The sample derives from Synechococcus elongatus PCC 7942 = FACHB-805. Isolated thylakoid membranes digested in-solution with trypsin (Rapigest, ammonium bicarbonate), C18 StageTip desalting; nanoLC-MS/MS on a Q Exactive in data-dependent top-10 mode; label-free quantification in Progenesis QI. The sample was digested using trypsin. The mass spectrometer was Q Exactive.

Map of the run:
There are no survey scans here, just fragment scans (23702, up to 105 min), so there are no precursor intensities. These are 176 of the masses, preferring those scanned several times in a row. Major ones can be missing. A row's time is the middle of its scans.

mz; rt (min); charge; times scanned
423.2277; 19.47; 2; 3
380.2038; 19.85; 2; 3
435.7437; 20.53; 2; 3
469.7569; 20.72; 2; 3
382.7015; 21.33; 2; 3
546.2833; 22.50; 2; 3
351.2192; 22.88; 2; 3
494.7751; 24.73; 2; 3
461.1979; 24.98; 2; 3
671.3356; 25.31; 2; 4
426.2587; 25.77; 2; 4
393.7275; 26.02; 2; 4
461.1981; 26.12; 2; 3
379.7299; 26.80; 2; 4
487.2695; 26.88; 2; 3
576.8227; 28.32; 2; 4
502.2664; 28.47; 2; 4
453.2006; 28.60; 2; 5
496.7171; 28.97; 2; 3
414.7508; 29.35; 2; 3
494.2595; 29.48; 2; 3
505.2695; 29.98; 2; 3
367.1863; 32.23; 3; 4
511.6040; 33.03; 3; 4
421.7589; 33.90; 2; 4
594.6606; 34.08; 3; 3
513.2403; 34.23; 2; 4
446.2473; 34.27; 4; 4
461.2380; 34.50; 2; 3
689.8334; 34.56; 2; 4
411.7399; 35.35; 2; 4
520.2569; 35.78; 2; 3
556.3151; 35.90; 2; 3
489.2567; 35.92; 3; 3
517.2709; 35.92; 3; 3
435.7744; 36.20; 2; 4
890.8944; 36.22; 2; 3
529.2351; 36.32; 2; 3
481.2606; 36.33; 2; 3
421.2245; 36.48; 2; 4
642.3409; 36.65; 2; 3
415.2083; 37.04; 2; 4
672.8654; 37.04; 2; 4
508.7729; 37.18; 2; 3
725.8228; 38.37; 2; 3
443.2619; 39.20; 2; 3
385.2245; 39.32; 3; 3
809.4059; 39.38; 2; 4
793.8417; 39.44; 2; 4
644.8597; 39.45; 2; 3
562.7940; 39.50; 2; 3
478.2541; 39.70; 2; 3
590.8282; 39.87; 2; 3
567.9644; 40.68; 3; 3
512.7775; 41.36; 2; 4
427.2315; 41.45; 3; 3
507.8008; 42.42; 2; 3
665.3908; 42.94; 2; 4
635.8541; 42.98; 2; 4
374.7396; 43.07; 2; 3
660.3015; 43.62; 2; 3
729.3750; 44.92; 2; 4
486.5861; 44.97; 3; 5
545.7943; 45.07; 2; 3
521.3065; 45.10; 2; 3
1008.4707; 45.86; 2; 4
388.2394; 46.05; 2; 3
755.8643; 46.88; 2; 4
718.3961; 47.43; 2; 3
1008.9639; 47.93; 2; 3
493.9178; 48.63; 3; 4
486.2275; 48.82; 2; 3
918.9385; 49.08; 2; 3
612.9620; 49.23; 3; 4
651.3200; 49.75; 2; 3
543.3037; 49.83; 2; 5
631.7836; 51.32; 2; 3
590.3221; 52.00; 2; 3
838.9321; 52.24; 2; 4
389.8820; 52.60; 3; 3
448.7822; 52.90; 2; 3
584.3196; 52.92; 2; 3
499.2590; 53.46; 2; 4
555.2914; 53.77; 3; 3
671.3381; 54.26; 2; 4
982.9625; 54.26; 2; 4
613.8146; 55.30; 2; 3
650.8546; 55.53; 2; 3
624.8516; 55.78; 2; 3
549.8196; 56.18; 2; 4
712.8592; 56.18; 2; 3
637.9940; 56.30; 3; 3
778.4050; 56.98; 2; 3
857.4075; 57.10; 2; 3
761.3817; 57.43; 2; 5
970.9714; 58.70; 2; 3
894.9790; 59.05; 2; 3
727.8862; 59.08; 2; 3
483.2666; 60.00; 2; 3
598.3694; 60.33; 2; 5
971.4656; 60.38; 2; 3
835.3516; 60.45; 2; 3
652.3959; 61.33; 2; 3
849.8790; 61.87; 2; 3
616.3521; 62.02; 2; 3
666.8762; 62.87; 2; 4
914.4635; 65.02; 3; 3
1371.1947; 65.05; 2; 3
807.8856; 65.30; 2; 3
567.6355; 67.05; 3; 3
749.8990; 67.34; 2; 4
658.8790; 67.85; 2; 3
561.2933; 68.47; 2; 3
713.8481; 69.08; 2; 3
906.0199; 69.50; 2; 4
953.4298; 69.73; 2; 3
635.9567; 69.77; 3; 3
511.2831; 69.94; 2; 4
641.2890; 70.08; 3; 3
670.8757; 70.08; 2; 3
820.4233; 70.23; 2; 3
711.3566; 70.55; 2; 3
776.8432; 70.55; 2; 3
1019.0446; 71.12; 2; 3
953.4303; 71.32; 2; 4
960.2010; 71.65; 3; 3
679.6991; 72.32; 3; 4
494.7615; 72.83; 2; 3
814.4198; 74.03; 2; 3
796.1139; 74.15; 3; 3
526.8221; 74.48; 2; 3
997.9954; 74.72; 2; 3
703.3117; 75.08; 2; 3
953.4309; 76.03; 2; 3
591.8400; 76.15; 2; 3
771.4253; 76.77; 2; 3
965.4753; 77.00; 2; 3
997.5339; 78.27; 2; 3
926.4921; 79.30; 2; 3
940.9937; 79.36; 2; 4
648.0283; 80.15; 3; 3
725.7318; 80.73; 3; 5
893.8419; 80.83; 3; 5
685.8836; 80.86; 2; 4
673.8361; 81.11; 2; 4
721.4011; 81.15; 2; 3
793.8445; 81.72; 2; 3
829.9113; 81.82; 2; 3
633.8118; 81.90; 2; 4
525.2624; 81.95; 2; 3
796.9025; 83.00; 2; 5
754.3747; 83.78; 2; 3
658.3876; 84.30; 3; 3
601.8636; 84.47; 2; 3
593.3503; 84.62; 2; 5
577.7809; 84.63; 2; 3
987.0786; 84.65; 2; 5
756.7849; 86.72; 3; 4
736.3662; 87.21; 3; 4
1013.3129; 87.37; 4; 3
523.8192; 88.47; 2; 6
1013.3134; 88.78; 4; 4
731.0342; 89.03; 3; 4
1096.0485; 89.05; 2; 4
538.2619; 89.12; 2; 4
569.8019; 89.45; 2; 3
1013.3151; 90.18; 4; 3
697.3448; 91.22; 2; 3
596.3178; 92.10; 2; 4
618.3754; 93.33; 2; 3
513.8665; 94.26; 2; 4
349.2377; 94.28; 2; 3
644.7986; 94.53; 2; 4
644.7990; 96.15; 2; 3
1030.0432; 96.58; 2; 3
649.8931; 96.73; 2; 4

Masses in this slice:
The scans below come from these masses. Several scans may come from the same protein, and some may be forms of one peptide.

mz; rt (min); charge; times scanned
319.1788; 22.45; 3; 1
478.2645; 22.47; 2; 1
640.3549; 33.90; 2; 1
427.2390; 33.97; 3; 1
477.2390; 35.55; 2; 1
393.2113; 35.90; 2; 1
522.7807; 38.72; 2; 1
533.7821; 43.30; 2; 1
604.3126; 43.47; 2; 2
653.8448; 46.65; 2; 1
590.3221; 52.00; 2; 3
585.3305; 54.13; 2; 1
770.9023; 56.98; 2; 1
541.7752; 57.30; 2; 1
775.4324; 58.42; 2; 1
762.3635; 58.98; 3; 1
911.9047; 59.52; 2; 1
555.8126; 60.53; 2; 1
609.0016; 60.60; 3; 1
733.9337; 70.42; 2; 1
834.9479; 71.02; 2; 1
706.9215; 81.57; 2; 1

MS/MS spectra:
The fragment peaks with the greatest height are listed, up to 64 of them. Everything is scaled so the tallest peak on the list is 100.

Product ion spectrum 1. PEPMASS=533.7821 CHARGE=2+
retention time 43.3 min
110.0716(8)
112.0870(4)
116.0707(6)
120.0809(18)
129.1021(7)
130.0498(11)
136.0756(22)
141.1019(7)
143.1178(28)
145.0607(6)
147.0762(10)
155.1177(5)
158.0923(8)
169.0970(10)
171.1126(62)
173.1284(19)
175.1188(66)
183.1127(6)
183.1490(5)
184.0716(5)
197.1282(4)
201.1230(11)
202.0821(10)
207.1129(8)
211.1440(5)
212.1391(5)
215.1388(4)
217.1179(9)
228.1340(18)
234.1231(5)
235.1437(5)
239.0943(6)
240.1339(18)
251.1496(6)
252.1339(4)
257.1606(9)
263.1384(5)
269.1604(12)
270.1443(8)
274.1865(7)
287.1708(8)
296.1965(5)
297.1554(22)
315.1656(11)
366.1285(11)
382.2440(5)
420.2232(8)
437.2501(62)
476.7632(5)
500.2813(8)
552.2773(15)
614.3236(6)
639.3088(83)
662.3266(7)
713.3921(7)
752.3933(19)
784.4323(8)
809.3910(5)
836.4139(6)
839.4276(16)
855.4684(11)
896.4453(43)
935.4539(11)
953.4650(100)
Interpretation: LGGSISDYVR
P(correct): 99%
Interpreted peaks:
175.12 y1+
274.19 y2+
437.25 y3+
552.28 y4+
639.31 y5+
752.39 y6+
839.43 y7+
896.45 y8+
953.47 y9+
171.11 b2+
228.13 b3+
315.17 b4+
158.09 y1-NH3+
257.16 y2-NH3+
935.45 y9-H2O+
297.16 b4-H2O+
143.12 a2+
287.17 a4+
145.06 int. GS
173.13 int. SI-CO
183.11 int. SI-H2O
184.07 int. GGS-H2O
201.12 int. SI
202.08 int. GGS
235.14 int. YV-CO
263.14 int. YV
366.13 int. SDY
112.09 Imm-R-NH3
136.08 Imm-Y

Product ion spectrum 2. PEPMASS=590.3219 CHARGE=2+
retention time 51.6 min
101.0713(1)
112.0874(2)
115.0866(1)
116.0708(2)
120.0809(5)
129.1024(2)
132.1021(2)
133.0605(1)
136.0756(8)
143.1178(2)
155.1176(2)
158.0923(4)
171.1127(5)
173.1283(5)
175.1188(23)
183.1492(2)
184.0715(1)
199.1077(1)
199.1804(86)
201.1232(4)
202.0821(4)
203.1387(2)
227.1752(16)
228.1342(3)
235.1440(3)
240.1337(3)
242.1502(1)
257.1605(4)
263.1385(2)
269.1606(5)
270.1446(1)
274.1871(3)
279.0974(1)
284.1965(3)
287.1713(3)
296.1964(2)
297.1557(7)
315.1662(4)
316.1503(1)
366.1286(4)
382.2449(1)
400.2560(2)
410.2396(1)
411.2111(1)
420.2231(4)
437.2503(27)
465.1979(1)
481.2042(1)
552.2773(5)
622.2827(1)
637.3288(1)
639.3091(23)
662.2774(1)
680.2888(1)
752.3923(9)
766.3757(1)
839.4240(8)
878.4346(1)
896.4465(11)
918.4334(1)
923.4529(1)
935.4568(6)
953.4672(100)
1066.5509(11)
Compared with scan 1, this peptide measures about 113.08 Da heavier. Recurring here: scan 1's y2+, y3+, y4+, y5+, y6+, y7+, y8+ and y9+. Moved by the same mass: scan 1's b2+ to 284.20 (b3+ here).
Interpretation: LLGGSISDYVR
P(correct): 99%
Interpreted peaks:
175.12 y1+
274.19 y2+
437.25 y3+
552.28 y4+
639.31 y5+
752.39 y6+
839.42 y7+
896.45 y8+
953.47 y9+
1066.55 y10+
227.18 b2+
284.20 b3+
158.09 y1-NH3+
257.16 y2-NH3+
622.28 y5-NH3+
411.21 y7-H2O++
878.43 y8-H2O+
935.46 y9-H2O+
410.24 b5-H2O+
199.18 a2+
143.12 int. LG-CO
171.11 int. LG
173.13 int. SI-CO
184.07 int. GGS-H2O
201.12 int. SI
202.08 int. GGS
228.13 int. LGG
235.14 int. YV-CO
263.14 int. YV
279.10 int. DY
315.17 int. LGGS
316.15 int. ISD
366.13 int. SDY
465.20 int. SDYV
112.09 Imm-R-NH3
136.08 Imm-Y

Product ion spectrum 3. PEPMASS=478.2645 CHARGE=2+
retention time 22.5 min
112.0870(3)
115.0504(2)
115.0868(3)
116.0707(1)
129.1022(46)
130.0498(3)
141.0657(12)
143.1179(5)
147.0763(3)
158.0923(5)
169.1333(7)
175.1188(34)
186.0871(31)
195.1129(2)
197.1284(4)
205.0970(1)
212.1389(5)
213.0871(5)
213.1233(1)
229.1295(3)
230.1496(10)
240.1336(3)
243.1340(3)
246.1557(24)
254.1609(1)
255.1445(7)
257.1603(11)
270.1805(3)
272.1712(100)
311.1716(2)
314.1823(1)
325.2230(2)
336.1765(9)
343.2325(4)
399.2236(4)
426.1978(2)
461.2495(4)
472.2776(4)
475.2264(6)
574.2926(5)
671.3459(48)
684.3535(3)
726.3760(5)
Interpretation: TKLEPDPR
P(correct): 98%
Interpreted peaks:
175.12 y1+
272.17 y2+
726.38 y6+
230.15 b2+
343.23 b3+
472.28 b4+
684.35 b6+
158.09 y1-NH3+
254.16 y2-H2O+
255.14 y2-NH3+
212.14 b2-H2O+
213.12 b2-NH3+
325.22 b3-H2O+
213.09 int. PD
243.13 int. LE
112.09 Imm-R-NH3

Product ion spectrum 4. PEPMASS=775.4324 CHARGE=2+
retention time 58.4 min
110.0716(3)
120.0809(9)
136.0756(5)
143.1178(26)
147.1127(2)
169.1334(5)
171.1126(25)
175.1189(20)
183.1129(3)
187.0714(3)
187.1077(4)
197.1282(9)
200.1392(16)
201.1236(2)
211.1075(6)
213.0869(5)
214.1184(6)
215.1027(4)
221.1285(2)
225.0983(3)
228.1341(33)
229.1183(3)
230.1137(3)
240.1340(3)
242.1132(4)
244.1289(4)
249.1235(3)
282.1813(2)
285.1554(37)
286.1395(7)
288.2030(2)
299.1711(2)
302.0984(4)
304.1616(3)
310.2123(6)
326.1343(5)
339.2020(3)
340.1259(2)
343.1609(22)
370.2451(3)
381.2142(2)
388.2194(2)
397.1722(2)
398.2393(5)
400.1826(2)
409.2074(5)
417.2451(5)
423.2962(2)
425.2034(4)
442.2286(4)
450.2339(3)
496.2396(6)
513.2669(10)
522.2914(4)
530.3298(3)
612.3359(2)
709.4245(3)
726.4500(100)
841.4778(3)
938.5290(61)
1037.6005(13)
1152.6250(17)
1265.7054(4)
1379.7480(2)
Interpretation: AVNLDVPDPVIIER
P(correct): 99%
Interpreted peaks:
175.12 y1+
304.16 y2+
417.25 y3+
530.33 y4+
726.45 y6+
841.48 y7+
938.53 y8+
1037.60 y9+
1152.63 y10+
1265.71 y11+
1379.75 y12+
171.11 b2+
285.16 b3+
398.24 b4+
513.27 b5+
612.34 b6+
709.42 y6-NH3+
381.21 b4-NH3+
496.24 b5-NH3+
143.12 a2+
370.25 a4+
169.13 int. VP-CO
187.11 int. DV-CO
197.13 int. VP
200.14 int. NL-CO
201.12 int. LD-CO
213.09 int. PD
214.12 int. VN
215.10 int. DV
228.13 int. NL
229.12 int. LD
310.21 int. PVI
343.16 int. NLD
409.21 int. VPDP
423.30 int. PVII
442.23 int. VNLD
522.29 int. PDPVI

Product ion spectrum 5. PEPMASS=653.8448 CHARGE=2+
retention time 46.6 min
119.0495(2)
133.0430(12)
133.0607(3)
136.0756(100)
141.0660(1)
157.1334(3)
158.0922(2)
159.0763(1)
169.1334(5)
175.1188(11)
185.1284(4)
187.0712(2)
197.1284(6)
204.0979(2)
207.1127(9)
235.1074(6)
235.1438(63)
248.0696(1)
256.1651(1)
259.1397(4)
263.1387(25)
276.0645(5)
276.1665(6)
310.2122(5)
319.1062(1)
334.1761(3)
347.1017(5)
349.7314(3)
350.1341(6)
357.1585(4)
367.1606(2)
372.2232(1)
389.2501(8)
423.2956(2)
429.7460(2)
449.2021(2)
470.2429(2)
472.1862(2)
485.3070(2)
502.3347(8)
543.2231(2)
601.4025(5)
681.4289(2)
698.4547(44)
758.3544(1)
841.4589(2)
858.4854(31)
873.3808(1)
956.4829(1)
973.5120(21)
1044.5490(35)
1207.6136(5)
Interpretation: VYADC(+57.02)PVLLTR
P(correct): 99%
Interpreted peaks:
175.12 y1+
276.17 y2+
389.25 y3+
502.33 y4+
601.40 y5+
698.45 y6+
349.73 y6++
858.49 y7+
429.75 y7++
973.51 y8+
1044.55 y9+
1207.61 y10+
263.14 b2+
334.18 b3+
449.20 b4+
158.09 y1-NH3+
259.14 y2-NH3+
372.22 y3-NH3+
485.31 y4-NH3+
681.43 y6-NH3+
841.46 y7-NH3+
956.48 y8-NH3+
235.14 a2+
159.08 int. AD-CO
169.13 int. PV-CO
187.07 int. AD
197.13 int. PV
207.11 int. YA-CO
235.11 int. YA
248.07 int. DC(+57.02)-CO
276.06 int. DC(+57.02)
310.21 int. PVL
347.10 int. ADC(+57.02)
350.13 int. YAD
357.16 int. C(+57.02)PV
423.30 int. PVLL
470.24 int. C(+57.02)PVL
472.19 int. DC(+57.02)PV
133.04 Imm-C(cam)
136.08 Imm-Y

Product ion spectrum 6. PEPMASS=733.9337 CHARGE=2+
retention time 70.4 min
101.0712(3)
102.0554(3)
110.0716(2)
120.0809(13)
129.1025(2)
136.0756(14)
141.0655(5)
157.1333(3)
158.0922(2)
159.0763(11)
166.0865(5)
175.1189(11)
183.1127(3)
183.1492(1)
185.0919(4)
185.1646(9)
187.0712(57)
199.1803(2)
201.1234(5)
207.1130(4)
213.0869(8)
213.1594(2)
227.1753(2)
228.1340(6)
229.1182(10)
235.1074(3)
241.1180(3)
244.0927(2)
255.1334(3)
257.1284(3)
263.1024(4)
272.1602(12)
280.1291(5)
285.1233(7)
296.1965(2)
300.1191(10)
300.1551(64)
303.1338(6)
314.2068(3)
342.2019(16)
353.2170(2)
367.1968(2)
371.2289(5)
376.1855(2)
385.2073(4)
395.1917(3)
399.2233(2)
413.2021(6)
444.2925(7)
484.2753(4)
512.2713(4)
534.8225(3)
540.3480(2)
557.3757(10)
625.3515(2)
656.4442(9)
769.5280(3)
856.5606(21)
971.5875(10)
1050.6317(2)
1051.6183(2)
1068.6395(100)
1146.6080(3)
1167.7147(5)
Interpretation: GELVPDSLVLGLVR
P(correct): 99%
Interpreted peaks:
175.12 y1+
444.29 y4+
557.38 y5+
656.44 y6+
769.53 y7+
856.56 y8+
971.59 y9+
1068.64 y10+
534.82 y10++
1167.71 y11+
187.07 b2+
300.16 b3+
399.22 b4+
158.09 y1-NH3+
540.35 y5-NH3+
1050.63 y10-H2O+
1051.62 y10-NH3+
159.08 a2+
272.16 a3+
371.23 a4+
183.11 int. SL-H2O
185.09 int. PD-CO
185.16 int. LV-CO
201.12 int. SL
213.09 int. PD
213.16 int. LV
300.12 int. PDS
342.20 int. ELV
413.20 int. PDSL
512.27 int. PDSLV
625.35 int. PDSLVL
102.06 Imm-E

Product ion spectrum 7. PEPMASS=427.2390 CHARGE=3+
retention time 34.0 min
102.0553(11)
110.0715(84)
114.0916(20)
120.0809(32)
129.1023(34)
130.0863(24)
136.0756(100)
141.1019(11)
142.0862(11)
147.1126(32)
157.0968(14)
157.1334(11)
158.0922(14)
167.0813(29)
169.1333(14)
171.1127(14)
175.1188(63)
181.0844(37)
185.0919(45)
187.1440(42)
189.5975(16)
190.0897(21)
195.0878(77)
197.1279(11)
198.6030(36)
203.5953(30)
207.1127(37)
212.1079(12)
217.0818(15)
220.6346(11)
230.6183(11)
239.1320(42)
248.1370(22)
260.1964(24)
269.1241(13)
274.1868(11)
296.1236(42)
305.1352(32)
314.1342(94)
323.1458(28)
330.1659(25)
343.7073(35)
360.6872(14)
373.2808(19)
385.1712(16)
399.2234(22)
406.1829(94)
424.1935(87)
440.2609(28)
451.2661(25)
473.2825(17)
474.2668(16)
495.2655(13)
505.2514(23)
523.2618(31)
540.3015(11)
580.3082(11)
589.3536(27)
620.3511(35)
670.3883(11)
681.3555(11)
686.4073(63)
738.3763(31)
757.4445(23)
Interpretation: HGQTVAPSEILK
P(correct): 99%
Interpreted peaks:
147.11 y1+
260.20 y2+
373.28 y3+
187.14 y3++
589.35 y5+
686.41 y6+
343.71 y6++
757.44 y7+
195.09 b2+
323.15 b3+
424.19 b4+
523.26 b5+
129.10 y1-H2O+
130.09 y1-NH3+
305.14 b3-H2O+
406.18 b4-H2O+
203.60 b4-H2O++
505.25 b5-H2O+
495.27 a5+
157.10 int. PS-CO
167.08 int. PS-H2O
171.11 int. VA
185.09 int. PS
217.08 int. SE
296.12 int. PSE-H2O
314.13 int. PSE
330.17 int. SEI
385.17 int. APSE
540.30 int. PSEIL
102.06 Imm-E
110.07 Imm-H

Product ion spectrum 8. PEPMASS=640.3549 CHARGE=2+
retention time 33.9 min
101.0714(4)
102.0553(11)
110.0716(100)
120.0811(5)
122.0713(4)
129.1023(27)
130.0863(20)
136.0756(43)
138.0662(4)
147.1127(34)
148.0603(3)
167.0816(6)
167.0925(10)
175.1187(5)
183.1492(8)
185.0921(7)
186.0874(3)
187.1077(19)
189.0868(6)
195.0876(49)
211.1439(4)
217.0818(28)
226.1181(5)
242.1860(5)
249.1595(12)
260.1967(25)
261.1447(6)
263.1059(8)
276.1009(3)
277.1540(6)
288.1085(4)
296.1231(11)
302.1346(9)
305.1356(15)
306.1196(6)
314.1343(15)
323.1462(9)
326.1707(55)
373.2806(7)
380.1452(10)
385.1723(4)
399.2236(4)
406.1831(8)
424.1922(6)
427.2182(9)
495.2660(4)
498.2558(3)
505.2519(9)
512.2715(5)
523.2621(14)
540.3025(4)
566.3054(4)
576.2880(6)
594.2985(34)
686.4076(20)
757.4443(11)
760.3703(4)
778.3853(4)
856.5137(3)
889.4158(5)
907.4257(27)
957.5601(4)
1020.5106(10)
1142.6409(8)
Same neutral mass as scan 7, in a different charge state and at about the same time. Shared peaks include that scan's b3+, b4+, b5+, y1+, y2+, y3+, y6+ and y7+.
Interpretation: HGQTVAPSEILK
P(correct): 99%
Interpreted peaks:
147.11 y1+
260.20 y2+
373.28 y3+
686.41 y6+
757.44 y7+
856.51 y8+
957.56 y9+
1142.64 y11+
195.09 b2+
323.15 b3+
424.19 b4+
523.26 b5+
594.30 b6+
778.39 b8+
907.43 b9+
1020.51 b10+
129.10 y1-H2O+
130.09 y1-NH3+
242.19 y2-H2O+
305.14 b3-H2O+
306.12 b3-NH3+
406.18 b4-H2O+
505.25 b5-H2O+
576.29 b6-H2O+
760.37 b8-H2O+
889.42 b9-H2O+
167.09 a2+
495.27 a5+
566.31 a6+
167.08 int. PS-H2O
185.09 int. PS
186.09 int. GQ
189.09 int. SE-CO
217.08 int. SE
296.12 int. PSE-H2O
314.13 int. PSE
385.17 int. APSE
427.22 int. PSEI
540.30 int. PSEIL
101.07 Imm-Q
102.06 Imm-E
110.07 Imm-H

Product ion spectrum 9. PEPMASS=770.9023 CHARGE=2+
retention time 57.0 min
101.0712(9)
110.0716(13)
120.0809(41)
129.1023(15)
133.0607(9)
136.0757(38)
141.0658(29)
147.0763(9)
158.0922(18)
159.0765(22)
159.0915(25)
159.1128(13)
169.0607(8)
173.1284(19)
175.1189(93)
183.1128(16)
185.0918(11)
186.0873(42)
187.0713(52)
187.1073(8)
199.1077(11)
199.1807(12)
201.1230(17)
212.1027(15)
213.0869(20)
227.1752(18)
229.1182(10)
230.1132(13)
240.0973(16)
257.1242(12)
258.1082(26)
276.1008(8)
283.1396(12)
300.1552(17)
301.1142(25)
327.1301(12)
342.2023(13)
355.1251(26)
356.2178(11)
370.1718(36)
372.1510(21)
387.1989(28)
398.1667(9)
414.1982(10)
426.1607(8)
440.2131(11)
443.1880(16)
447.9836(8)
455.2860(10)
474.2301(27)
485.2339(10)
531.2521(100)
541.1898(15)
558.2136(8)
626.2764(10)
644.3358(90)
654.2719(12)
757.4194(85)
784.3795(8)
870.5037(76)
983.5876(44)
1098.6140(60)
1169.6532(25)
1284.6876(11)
Interpretation: ADANADLLILGSPDR
P(correct): 99%
Interpreted peaks:
175.12 y1+
387.20 y3+
474.23 y4+
531.25 y5+
644.34 y6+
757.42 y7+
870.50 y8+
983.59 y9+
1098.61 y10+
1169.65 y11+
187.07 b2+
258.11 b3+
372.15 b4+
443.19 b5+
558.21 b6+
784.38 b8+
158.09 y1-NH3+
370.17 y3-NH3+
169.06 b2-H2O+
240.10 b3-H2O+
355.13 b4-NH3+
426.16 b5-NH3+
541.19 b6-NH3+
654.27 b7-NH3+
159.08 a2+
230.11 a3+
185.09 int. SP
186.09 int. AN
199.18 int. LL-CO
201.12 int. DL-CO
213.09 int. PD
227.18 int. LL
229.12 int. DL
257.12 int. ANA
300.16 int. ADL
301.11 int. DAN
342.20 int. DLL
414.20 int. NADL
455.29 int. DLLI

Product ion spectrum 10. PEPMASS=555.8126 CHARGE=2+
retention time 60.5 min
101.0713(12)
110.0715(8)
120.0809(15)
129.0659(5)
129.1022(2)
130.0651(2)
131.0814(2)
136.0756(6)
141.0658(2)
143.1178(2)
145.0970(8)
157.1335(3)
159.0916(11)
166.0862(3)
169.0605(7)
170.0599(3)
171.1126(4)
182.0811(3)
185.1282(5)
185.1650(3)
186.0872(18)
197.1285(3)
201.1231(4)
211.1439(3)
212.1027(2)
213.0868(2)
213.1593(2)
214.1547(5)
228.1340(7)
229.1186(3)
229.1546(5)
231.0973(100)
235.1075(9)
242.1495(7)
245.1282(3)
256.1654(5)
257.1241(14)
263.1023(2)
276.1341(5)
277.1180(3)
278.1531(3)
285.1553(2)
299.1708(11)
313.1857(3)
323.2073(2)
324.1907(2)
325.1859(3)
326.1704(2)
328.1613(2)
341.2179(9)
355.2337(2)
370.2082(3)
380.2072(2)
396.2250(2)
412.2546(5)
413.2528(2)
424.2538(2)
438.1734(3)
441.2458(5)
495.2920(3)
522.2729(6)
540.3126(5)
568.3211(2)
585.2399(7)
Interpretation: GQALAVQLVPD
P(correct): 99%
Interpreted peaks:
231.10 y2+
186.09 b2+
257.12 b3+
370.21 b4+
441.25 b5+
540.31 b6+
213.09 y2-H2O+
169.06 b2-NH3+
413.25 a5+
256.17 int. ALA
299.17 int. AVQ
313.19 int. QAL
341.22 int. VQL
355.23 int. ALAV
412.25 int. LAVQ
101.07 Imm-Q

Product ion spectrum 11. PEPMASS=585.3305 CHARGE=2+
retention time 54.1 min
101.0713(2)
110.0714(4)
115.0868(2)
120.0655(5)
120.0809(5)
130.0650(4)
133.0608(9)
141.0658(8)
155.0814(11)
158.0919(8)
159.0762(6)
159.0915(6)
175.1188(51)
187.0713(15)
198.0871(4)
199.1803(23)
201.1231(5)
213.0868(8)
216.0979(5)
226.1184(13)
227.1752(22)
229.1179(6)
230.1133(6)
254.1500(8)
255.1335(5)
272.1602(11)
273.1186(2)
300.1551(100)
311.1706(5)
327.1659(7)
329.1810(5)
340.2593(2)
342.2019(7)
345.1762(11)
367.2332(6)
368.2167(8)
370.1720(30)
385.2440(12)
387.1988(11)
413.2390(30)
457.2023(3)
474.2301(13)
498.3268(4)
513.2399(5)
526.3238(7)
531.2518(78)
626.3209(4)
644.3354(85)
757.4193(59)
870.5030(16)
Relative to scan 9, this peptide measures about 371.14 Da lighter. Recurring here: scan 9's b2+, y1+, y3+, y4+, y5+, y6+, y7+ and y8+. Moved by the same mass: that scan's b8+ to 413.24 (b4+ here).
Interpretation: ADLLILGSPDR
P(correct): 99%
Interpreted peaks:
175.12 y1+
387.20 y3+
474.23 y4+
531.25 y5+
644.34 y6+
757.42 y7+
870.50 y8+
187.07 b2+
300.16 b3+
413.24 b4+
526.32 b5+
158.09 y1-NH3+
273.12 y2-NH3+
370.17 y3-NH3+
457.20 y4-NH3+
513.24 y5-H2O+
626.32 y6-H2O+
159.08 a2+
272.16 a3+
385.24 a4+
498.33 a5+
199.18 int. LL-CO
201.12 int. DL-CO
213.09 int. PD
227.18 int. LL
229.12 int. DL
340.26 int. LLI
342.20 int. DLL

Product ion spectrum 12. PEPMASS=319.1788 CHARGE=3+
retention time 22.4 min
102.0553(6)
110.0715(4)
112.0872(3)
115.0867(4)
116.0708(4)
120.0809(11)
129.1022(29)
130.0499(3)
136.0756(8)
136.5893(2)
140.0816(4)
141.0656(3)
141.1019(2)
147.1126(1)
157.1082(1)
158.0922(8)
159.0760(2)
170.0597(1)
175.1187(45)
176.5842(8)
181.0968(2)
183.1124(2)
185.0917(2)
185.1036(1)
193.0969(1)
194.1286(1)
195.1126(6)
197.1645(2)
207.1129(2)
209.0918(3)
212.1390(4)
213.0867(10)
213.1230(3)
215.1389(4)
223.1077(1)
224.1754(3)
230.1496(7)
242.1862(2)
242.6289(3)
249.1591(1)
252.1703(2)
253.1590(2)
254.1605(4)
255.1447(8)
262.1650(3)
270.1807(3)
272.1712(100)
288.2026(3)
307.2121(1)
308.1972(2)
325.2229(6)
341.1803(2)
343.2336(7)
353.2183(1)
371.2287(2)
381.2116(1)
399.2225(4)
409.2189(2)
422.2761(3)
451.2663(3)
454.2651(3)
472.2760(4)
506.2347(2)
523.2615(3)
Same neutral mass as scan 3, in a different charge state and at about the same time. Recurring here: scan 3's b2+, b3+, b4+, y1+ and y2+.
Interpretation: TKLEPDPR
P(correct): 98%
Interpreted peaks:
175.12 y1+
272.17 y2+
136.59 y2++
242.63 y4++
230.15 b2+
343.23 b3+
472.28 b4+
157.11 y1-H2O+
158.09 y1-NH3+
254.16 y2-H2O+
255.14 y2-NH3+
212.14 b2-H2O+
213.12 b2-NH3+
325.22 b3-H2O+
454.27 b4-H2O+
185.09 int. PD-CO
213.09 int. PD
242.19 int. KL
353.22 int. KLE-H2O
371.23 int. KLE
102.06 Imm-E
112.09 Imm-R-NH3

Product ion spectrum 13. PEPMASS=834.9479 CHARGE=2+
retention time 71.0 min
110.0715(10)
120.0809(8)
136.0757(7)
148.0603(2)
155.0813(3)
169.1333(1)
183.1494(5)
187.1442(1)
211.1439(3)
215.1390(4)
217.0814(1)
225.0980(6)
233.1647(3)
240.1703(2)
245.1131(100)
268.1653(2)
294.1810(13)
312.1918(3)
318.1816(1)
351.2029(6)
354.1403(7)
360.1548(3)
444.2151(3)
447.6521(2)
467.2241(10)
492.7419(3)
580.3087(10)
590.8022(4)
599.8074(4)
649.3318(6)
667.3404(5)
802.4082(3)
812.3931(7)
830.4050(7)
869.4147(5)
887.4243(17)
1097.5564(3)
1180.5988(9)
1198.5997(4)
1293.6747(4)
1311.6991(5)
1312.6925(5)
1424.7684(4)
Interpretation: HSEILSYGPLTLIPE
P(correct): 99%
Interpreted peaks:
148.06 y1+
245.11 y2+
225.10 b2+
354.14 b3+
467.22 b4+
580.31 b5+
667.34 b6+
830.41 b7+
887.42 b8+
444.22 b8++
492.74 b9++
1097.56 b10+
1198.60 b11+
599.81 b11++
1311.70 b12+
1424.77 b13+
649.33 b6-H2O+
812.39 b7-H2O+
869.41 b8-H2O+
1180.60 b11-H2O+
590.80 b11-H2O++
1293.67 b12-H2O+
802.41 a7+
155.08 int. GP
183.15 int. PL-CO
187.14 int. LT-CO
211.14 int. PL
215.14 int. LT
217.08 int. SE
268.17 int. GPL
294.18 int. PLT-H2O
312.19 int. PLT
110.07 Imm-H
136.08 Imm-Y
1312.69 b12+ isotope

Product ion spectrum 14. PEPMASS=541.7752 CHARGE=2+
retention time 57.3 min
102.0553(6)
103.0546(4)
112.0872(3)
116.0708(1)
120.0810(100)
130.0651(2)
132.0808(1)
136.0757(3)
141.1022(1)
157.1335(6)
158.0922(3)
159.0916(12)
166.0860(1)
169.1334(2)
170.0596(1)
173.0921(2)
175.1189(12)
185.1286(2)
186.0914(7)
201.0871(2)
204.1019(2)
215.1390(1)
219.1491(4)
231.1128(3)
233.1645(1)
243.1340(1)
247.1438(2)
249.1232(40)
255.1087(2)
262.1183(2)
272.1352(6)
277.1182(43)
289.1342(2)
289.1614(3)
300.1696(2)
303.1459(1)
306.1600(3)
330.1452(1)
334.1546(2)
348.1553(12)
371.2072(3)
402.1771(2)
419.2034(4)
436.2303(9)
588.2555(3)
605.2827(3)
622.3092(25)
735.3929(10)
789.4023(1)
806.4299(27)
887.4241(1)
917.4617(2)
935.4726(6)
Interpretation: FEAIWFNR
P(correct): 99%
Interpreted peaks:
175.12 y1+
289.16 y2+
436.23 y3+
622.31 y4+
735.39 y5+
806.43 y6+
935.47 y7+
277.12 b2+
348.16 b3+
158.09 y1-NH3+
272.14 y2-NH3+
419.20 y3-NH3+
605.28 y4-NH3+
303.15 y4-NH3++
789.40 y6-NH3+
917.46 y7-H2O+
330.15 b3-H2O+
249.12 a2+
157.13 int. AI-CO
173.09 int. EA-CO
185.13 int. AI
201.09 int. EA
262.12 int. FN
300.17 int. IW
306.16 int. WF-CO
334.15 int. WF
371.21 int. AIW
102.06 Imm-E
112.09 Imm-R-NH3
120.08 Imm-F
159.09 Imm-W

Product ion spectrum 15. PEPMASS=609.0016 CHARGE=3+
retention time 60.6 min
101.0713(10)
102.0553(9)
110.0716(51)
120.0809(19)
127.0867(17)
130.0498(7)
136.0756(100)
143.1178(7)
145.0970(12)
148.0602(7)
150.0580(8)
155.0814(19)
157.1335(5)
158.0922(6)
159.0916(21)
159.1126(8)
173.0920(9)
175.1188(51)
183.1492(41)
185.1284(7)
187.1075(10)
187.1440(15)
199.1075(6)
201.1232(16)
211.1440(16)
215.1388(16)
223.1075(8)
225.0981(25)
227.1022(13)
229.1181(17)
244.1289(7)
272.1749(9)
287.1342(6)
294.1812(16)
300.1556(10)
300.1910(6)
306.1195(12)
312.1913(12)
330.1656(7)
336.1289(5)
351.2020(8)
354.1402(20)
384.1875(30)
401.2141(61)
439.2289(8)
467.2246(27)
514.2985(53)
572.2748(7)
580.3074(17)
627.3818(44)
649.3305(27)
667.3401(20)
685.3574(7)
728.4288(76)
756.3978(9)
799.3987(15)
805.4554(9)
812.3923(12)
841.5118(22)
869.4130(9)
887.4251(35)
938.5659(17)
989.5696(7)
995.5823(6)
Against scan 13, the neutral mass is about 156.10 Da heavier. Shared peaks include that scan's b2+, b3+, b4+, b5+, b6+ and b8+. Moved by the same mass: scan 13's y2+ to 401.21 (y3+ here).
Interpretation: HSEILSYGPLTLIPER
P(correct): 99%
Interpreted peaks:
175.12 y1+
401.21 y3+
514.30 y4+
627.38 y5+
728.43 y6+
841.51 y7+
938.57 y8+
995.58 y9+
225.10 b2+
354.14 b3+
467.22 b4+
580.31 b5+
667.34 b6+
887.43 b8+
158.09 y1-NH3+
287.13 y2-NH3+
384.19 y3-NH3+
336.13 b3-H2O+
649.33 b6-H2O+
812.39 b7-H2O+
869.41 b8-H2O+
439.23 a4+
127.09 int. GP-CO
155.08 int. GP
183.15 int. PL-CO
187.14 int. LT-CO
199.11 int. PE-CO
201.12 int. LS
211.14 int. PL
215.14 int. LT
227.10 int. PE
294.18 int. PLT-H2O
312.19 int. PLT
330.17 int. SEI
102.06 Imm-E
110.07 Imm-H
136.08 Imm-Y

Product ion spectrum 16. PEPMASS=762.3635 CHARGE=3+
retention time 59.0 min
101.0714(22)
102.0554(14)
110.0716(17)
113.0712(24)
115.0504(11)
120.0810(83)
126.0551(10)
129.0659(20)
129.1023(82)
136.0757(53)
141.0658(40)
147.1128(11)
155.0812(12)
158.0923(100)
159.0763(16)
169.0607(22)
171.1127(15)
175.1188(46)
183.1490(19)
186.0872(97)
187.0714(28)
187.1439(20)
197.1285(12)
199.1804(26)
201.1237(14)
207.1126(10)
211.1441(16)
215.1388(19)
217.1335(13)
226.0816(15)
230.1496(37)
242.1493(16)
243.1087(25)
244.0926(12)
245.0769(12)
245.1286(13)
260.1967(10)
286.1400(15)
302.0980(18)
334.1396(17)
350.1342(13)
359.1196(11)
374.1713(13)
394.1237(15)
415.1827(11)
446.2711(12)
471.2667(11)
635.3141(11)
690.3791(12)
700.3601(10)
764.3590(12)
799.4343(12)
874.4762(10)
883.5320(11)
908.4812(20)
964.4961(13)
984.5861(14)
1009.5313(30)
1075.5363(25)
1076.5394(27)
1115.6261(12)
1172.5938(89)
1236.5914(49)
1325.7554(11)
Interpretation: NAGADDYLTKPFEVEEM(+15.99)LAR
P(correct): 85%
Interpreted peaks:
175.12 y1+
635.31 y5+
764.36 y6+
1236.59 y10+
186.09 b2+
243.11 b3+
245.13 y4-NH3++
700.36 y6-CH4SO+
374.17 y6-NH3++
799.43 y7-CH4SO+
1075.54 y9-CH4SO+
1172.59 y10-CH4SO+
169.06 b2-NH3+
226.08 b3-NH3+
158.09 a2+
244.09 int. GAD
302.10 int. ADD
359.12 int. GADD
394.12 int. DDY
102.06 Imm-E
120.08 Imm-F
136.08 Imm-Y
1076.54 y9-CH4SO+ isotope

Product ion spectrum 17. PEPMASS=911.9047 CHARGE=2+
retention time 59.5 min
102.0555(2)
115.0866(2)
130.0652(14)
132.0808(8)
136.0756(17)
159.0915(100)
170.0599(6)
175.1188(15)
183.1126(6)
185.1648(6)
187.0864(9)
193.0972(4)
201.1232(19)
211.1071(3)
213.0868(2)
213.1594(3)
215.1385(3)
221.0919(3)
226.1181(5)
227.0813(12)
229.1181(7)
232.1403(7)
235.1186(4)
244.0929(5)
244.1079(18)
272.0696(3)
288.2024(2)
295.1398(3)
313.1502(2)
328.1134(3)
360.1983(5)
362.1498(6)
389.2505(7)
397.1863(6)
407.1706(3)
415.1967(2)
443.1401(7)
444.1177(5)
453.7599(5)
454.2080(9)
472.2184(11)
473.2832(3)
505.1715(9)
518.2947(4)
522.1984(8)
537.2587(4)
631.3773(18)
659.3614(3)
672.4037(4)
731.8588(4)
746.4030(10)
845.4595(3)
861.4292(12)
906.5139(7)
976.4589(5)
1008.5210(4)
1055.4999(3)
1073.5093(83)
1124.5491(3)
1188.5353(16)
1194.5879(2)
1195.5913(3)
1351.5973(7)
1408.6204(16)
Interpretation: EVWGYDPDDDIETIR
P(correct): 90%
Interpreted peaks:
175.12 y1+
288.20 y2+
389.25 y3+
518.29 y4+
631.38 y5+
746.40 y6+
861.43 y7+
976.46 y8+
1073.51 y9+
537.26 y9++
1188.54 y10+
1351.60 y11+
1408.62 y12+
229.12 b2+
415.20 b3+
472.22 b4+
1055.50 y9-H2O+
211.11 b2-H2O+
397.19 b3-H2O+
454.21 b4-H2O+
102.06 a1+
201.12 a2+
193.10 int. GY-CO
213.09 int. DP
215.14 int. TI
221.09 int. GY
244.11 int. WG
328.11 int. DPD
407.17 int. WGY
443.14 int. DPDD
522.20 int. WGYD
136.08 Imm-Y
159.09 Imm-W

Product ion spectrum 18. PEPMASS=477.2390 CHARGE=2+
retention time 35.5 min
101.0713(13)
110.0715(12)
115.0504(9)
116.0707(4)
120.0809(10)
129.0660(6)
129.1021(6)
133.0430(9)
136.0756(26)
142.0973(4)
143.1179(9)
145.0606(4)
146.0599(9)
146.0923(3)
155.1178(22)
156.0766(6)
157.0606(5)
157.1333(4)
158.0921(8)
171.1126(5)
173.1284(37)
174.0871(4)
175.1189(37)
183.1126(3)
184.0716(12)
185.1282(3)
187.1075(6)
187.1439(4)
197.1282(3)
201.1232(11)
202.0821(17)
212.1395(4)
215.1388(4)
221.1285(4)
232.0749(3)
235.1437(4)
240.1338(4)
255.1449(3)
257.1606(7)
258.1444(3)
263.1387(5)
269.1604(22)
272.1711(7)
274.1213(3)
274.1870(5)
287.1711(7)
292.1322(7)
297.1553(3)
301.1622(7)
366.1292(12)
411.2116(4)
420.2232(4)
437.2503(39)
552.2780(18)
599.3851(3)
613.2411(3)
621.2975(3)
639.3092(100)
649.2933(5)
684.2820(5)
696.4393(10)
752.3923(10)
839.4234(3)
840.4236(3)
Compared with scan 1, the neutral mass is about 113.09 Da lighter. Shared peaks include that scan's y1+, y2+, y3+, y4+, y5+, y6+ and y7+. Moved by the same mass: that scan's b3+ to 115.05 (b2+ here), b4+ to 202.08 (b3+ here).
Interpretation: GGSISDYVR
P(correct): 99%
Interpreted peaks:
175.12 y1+
274.19 y2+
437.25 y3+
552.28 y4+
639.31 y5+
752.39 y6+
839.42 y7+
115.05 b2+
202.08 b3+
158.09 y1-NH3+
257.16 y2-NH3+
621.30 y5-H2O+
411.21 y7-H2O++
184.07 b3-H2O+
297.16 b4-H2O+
174.09 a3+
145.06 int. GS
173.13 int. SI-CO
183.11 int. SI-H2O
201.12 int. SI
235.14 int. YV-CO
240.13 int. GSI-H2O
258.14 int. GSI
263.14 int. YV
366.13 int. SDY
136.08 Imm-Y
840.42 y7+ isotope

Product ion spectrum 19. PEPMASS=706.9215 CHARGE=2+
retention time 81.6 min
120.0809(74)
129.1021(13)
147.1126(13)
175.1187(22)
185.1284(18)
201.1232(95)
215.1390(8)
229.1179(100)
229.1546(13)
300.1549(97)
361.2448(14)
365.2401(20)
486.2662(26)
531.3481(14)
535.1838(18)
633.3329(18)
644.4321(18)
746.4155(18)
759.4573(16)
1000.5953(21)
Interpretation: DLALLQDLGLTLK
P(correct): 99%
Interpreted peaks:
147.11 y1+
361.24 y3+
531.35 y5+
644.43 y6+
759.46 y7+
1000.60 y9+
229.12 b2+
300.15 b3+
129.10 y1-H2O+
201.12 a2+
185.13 int. LA
215.14 int. LT

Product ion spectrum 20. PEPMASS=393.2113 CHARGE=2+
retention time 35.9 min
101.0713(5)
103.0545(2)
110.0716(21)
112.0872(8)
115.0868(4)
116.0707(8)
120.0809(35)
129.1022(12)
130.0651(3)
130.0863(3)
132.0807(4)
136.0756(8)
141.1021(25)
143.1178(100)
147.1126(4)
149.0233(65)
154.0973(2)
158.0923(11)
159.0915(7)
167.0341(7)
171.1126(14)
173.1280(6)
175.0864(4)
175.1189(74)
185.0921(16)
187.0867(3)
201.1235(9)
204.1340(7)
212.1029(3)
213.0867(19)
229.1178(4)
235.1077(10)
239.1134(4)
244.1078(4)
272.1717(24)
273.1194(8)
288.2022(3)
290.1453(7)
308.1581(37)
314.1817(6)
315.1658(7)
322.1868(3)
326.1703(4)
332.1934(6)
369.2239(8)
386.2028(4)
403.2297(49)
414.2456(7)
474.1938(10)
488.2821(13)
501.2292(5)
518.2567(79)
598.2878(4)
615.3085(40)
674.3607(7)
Interpretation: GLPDLDR
P(correct): 98%
Interpreted peaks:
175.12 y1+
290.15 y2+
403.23 y3+
518.26 y4+
615.31 y5+
308.16 y5++
171.11 b2+
158.09 y1-NH3+
273.12 y2-NH3+
386.20 y3-NH3+
501.23 y4-NH3+
598.29 y5-NH3+
143.12 a2+
185.09 int. PD-CO
201.12 int. DL-CO
213.09 int. PD
229.12 int. DL
326.17 int. LPD
112.09 Imm-R-NH3

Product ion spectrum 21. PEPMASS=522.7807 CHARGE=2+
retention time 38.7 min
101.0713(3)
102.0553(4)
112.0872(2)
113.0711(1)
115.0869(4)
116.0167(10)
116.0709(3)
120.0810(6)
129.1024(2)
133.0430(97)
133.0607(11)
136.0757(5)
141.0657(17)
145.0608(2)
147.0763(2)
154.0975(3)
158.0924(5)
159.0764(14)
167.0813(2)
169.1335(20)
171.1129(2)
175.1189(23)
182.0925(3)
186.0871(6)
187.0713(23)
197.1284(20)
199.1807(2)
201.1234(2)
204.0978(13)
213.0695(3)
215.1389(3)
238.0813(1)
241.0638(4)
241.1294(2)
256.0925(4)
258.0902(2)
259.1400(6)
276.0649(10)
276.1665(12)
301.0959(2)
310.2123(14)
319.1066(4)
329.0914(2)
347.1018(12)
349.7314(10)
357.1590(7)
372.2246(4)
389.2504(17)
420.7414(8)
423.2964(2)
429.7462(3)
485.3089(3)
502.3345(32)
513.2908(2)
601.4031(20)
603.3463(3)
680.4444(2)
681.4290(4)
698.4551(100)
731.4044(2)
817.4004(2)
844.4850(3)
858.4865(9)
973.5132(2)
Compared with scan 5, this peptide measures about 262.13 Da lighter. The peaks in common include that scan's y3+, y4+, y5+, y6+, y6++, y7+, y7++ and y8+. Moved by the same mass: that scan's b4+ to 187.07 (b2+ here).
Interpretation: ADC(+57.02)PVLLTR
P(correct): 99%
Interpreted peaks:
175.12 y1+
276.17 y2+
389.25 y3+
502.33 y4+
601.40 y5+
698.46 y6+
349.73 y6++
858.49 y7+
429.75 y7++
973.51 y8+
187.07 b2+
347.10 b3+
158.09 y1-NH3+
259.14 y2-NH3+
372.22 y3-NH3+
485.31 y4-NH3+
680.44 y6-H2O+
681.43 y6-NH3+
420.74 y7-H2O++
329.09 b3-H2O+
159.08 a2+
319.11 a3+
169.13 int. PV-CO
197.13 int. PV
215.14 int. LT
258.09 int. C(+57.02)P
276.06 int. DC(+57.02)
310.21 int. PVL
357.16 int. C(+57.02)PV
423.30 int. PVLL
112.09 Imm-R-NH3
133.04 Imm-C(cam)

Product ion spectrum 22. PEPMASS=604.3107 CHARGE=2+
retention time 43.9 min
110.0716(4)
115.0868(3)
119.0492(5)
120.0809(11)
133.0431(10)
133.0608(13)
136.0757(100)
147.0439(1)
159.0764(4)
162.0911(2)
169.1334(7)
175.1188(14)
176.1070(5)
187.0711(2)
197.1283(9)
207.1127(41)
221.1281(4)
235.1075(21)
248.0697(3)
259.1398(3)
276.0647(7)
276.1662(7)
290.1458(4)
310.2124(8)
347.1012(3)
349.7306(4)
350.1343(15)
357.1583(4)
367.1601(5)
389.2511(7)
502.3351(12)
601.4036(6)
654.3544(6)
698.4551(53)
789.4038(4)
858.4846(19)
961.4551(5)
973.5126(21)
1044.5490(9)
Relative to scan 5, the neutral mass is about 99.07 Da lighter. Recurring here: scan 5's y3+, y4+, y5+, y6+, y6++, y7+, y8+ and y9+. Shifted by that mass: that scan's b3+ to 235.11 (b2+ here), b4+ to 350.13 (b3+ here).
Interpretation: YADC(+57.02)PVLLTR
P(correct): 99%
Interpreted peaks:
175.12 y1+
276.17 y2+
389.25 y3+
502.34 y4+
601.40 y5+
698.46 y6+
349.73 y6++
858.48 y7+
973.51 y8+
1044.55 y9+
235.11 b2+
350.13 b3+
259.14 y2-NH3+
207.11 a2+
159.08 int. AD-CO
169.13 int. PV-CO
187.07 int. AD
197.13 int. PV
248.07 int. DC(+57.02)-CO
276.06 int. DC(+57.02)
310.21 int. PVL
347.10 int. ADC(+57.02)
357.16 int. C(+57.02)PV
133.04 Imm-C(cam)
136.08 Imm-Y

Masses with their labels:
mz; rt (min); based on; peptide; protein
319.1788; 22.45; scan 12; TKLEPDPR; rpaA
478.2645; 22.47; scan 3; TKLEPDPR; rpaA
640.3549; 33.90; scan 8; HGQTVAPSEILK; rpaA
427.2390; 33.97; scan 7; HGQTVAPSEILK; rpaA
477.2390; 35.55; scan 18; GGSISDYVR; UspA domain-containing protein (Q31QD7)
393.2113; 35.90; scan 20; GLPDLDR; UspA domain-containing protein (Q31QD7)
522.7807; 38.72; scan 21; ADC(+57.02)PVLLTR; UspA domain-containing protein (Q31QD7)
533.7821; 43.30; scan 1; LGGSISDYVR; UspA domain-containing protein (Q31QD7)
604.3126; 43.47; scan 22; YADC(+57.02)PVLLTR; UspA domain-containing protein (Q31QD7)
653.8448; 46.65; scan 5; VYADC(+57.02)PVLLTR; UspA domain-containing protein (Q31QD7)
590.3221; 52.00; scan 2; LLGGSISDYVR; UspA domain-containing protein (Q31QD7)
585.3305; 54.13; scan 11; ADLLILGSPDR; UspA domain-containing protein (Q31QD7)
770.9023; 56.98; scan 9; ADANADLLILGSPDR; UspA domain-containing protein (Q31QD7)
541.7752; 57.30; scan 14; FEAIWFNR; rpaA
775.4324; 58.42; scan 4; AVNLDVPDPVIIER; adk
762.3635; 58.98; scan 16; NAGADDYLTKPFEVEEM(+15.99)LAR; rpaA
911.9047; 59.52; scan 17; EVWGYDPDDDIETIR; rpaA
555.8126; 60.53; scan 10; GQALAVQLVPD; rpaA
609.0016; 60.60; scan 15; HSEILSYGPLTLIPER; rpaA
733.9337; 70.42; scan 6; GELVPDSLVLGLVR; adk
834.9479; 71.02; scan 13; HSEILSYGPLTLIPE; rpaA
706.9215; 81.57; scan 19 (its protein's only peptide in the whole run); DLALLQDLGLTLK; Metallo-beta-lactamase domain-containing protein (Q31PQ2) (rests on one peptide)

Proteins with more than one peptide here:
- Scans 1, 2, 5, 9, 11, 18, 20, 21 and 22: 9 peptides of UspA domain-containing protein (Synpcc7942_0700, Q31QD7). These scans cover residues 254-268 and 275-303 of its 306 residues.
- Scans 3, 7, 8, 10, 12, 13, 14, 15, 16 and 17: 8 peptides of DNA-binding dual master transcriptional regulator RpaA (rpaA, Q31S42). These scans cover residues 38-48, 96-115, 132-155, 174-200 and 208-215 of its 249 residues.
- Scans 4 and 6: 2 peptides of Adenylate kinase (adk, Q31L26). These scans cover residues 57-70 and 111-124 of its 186 residues.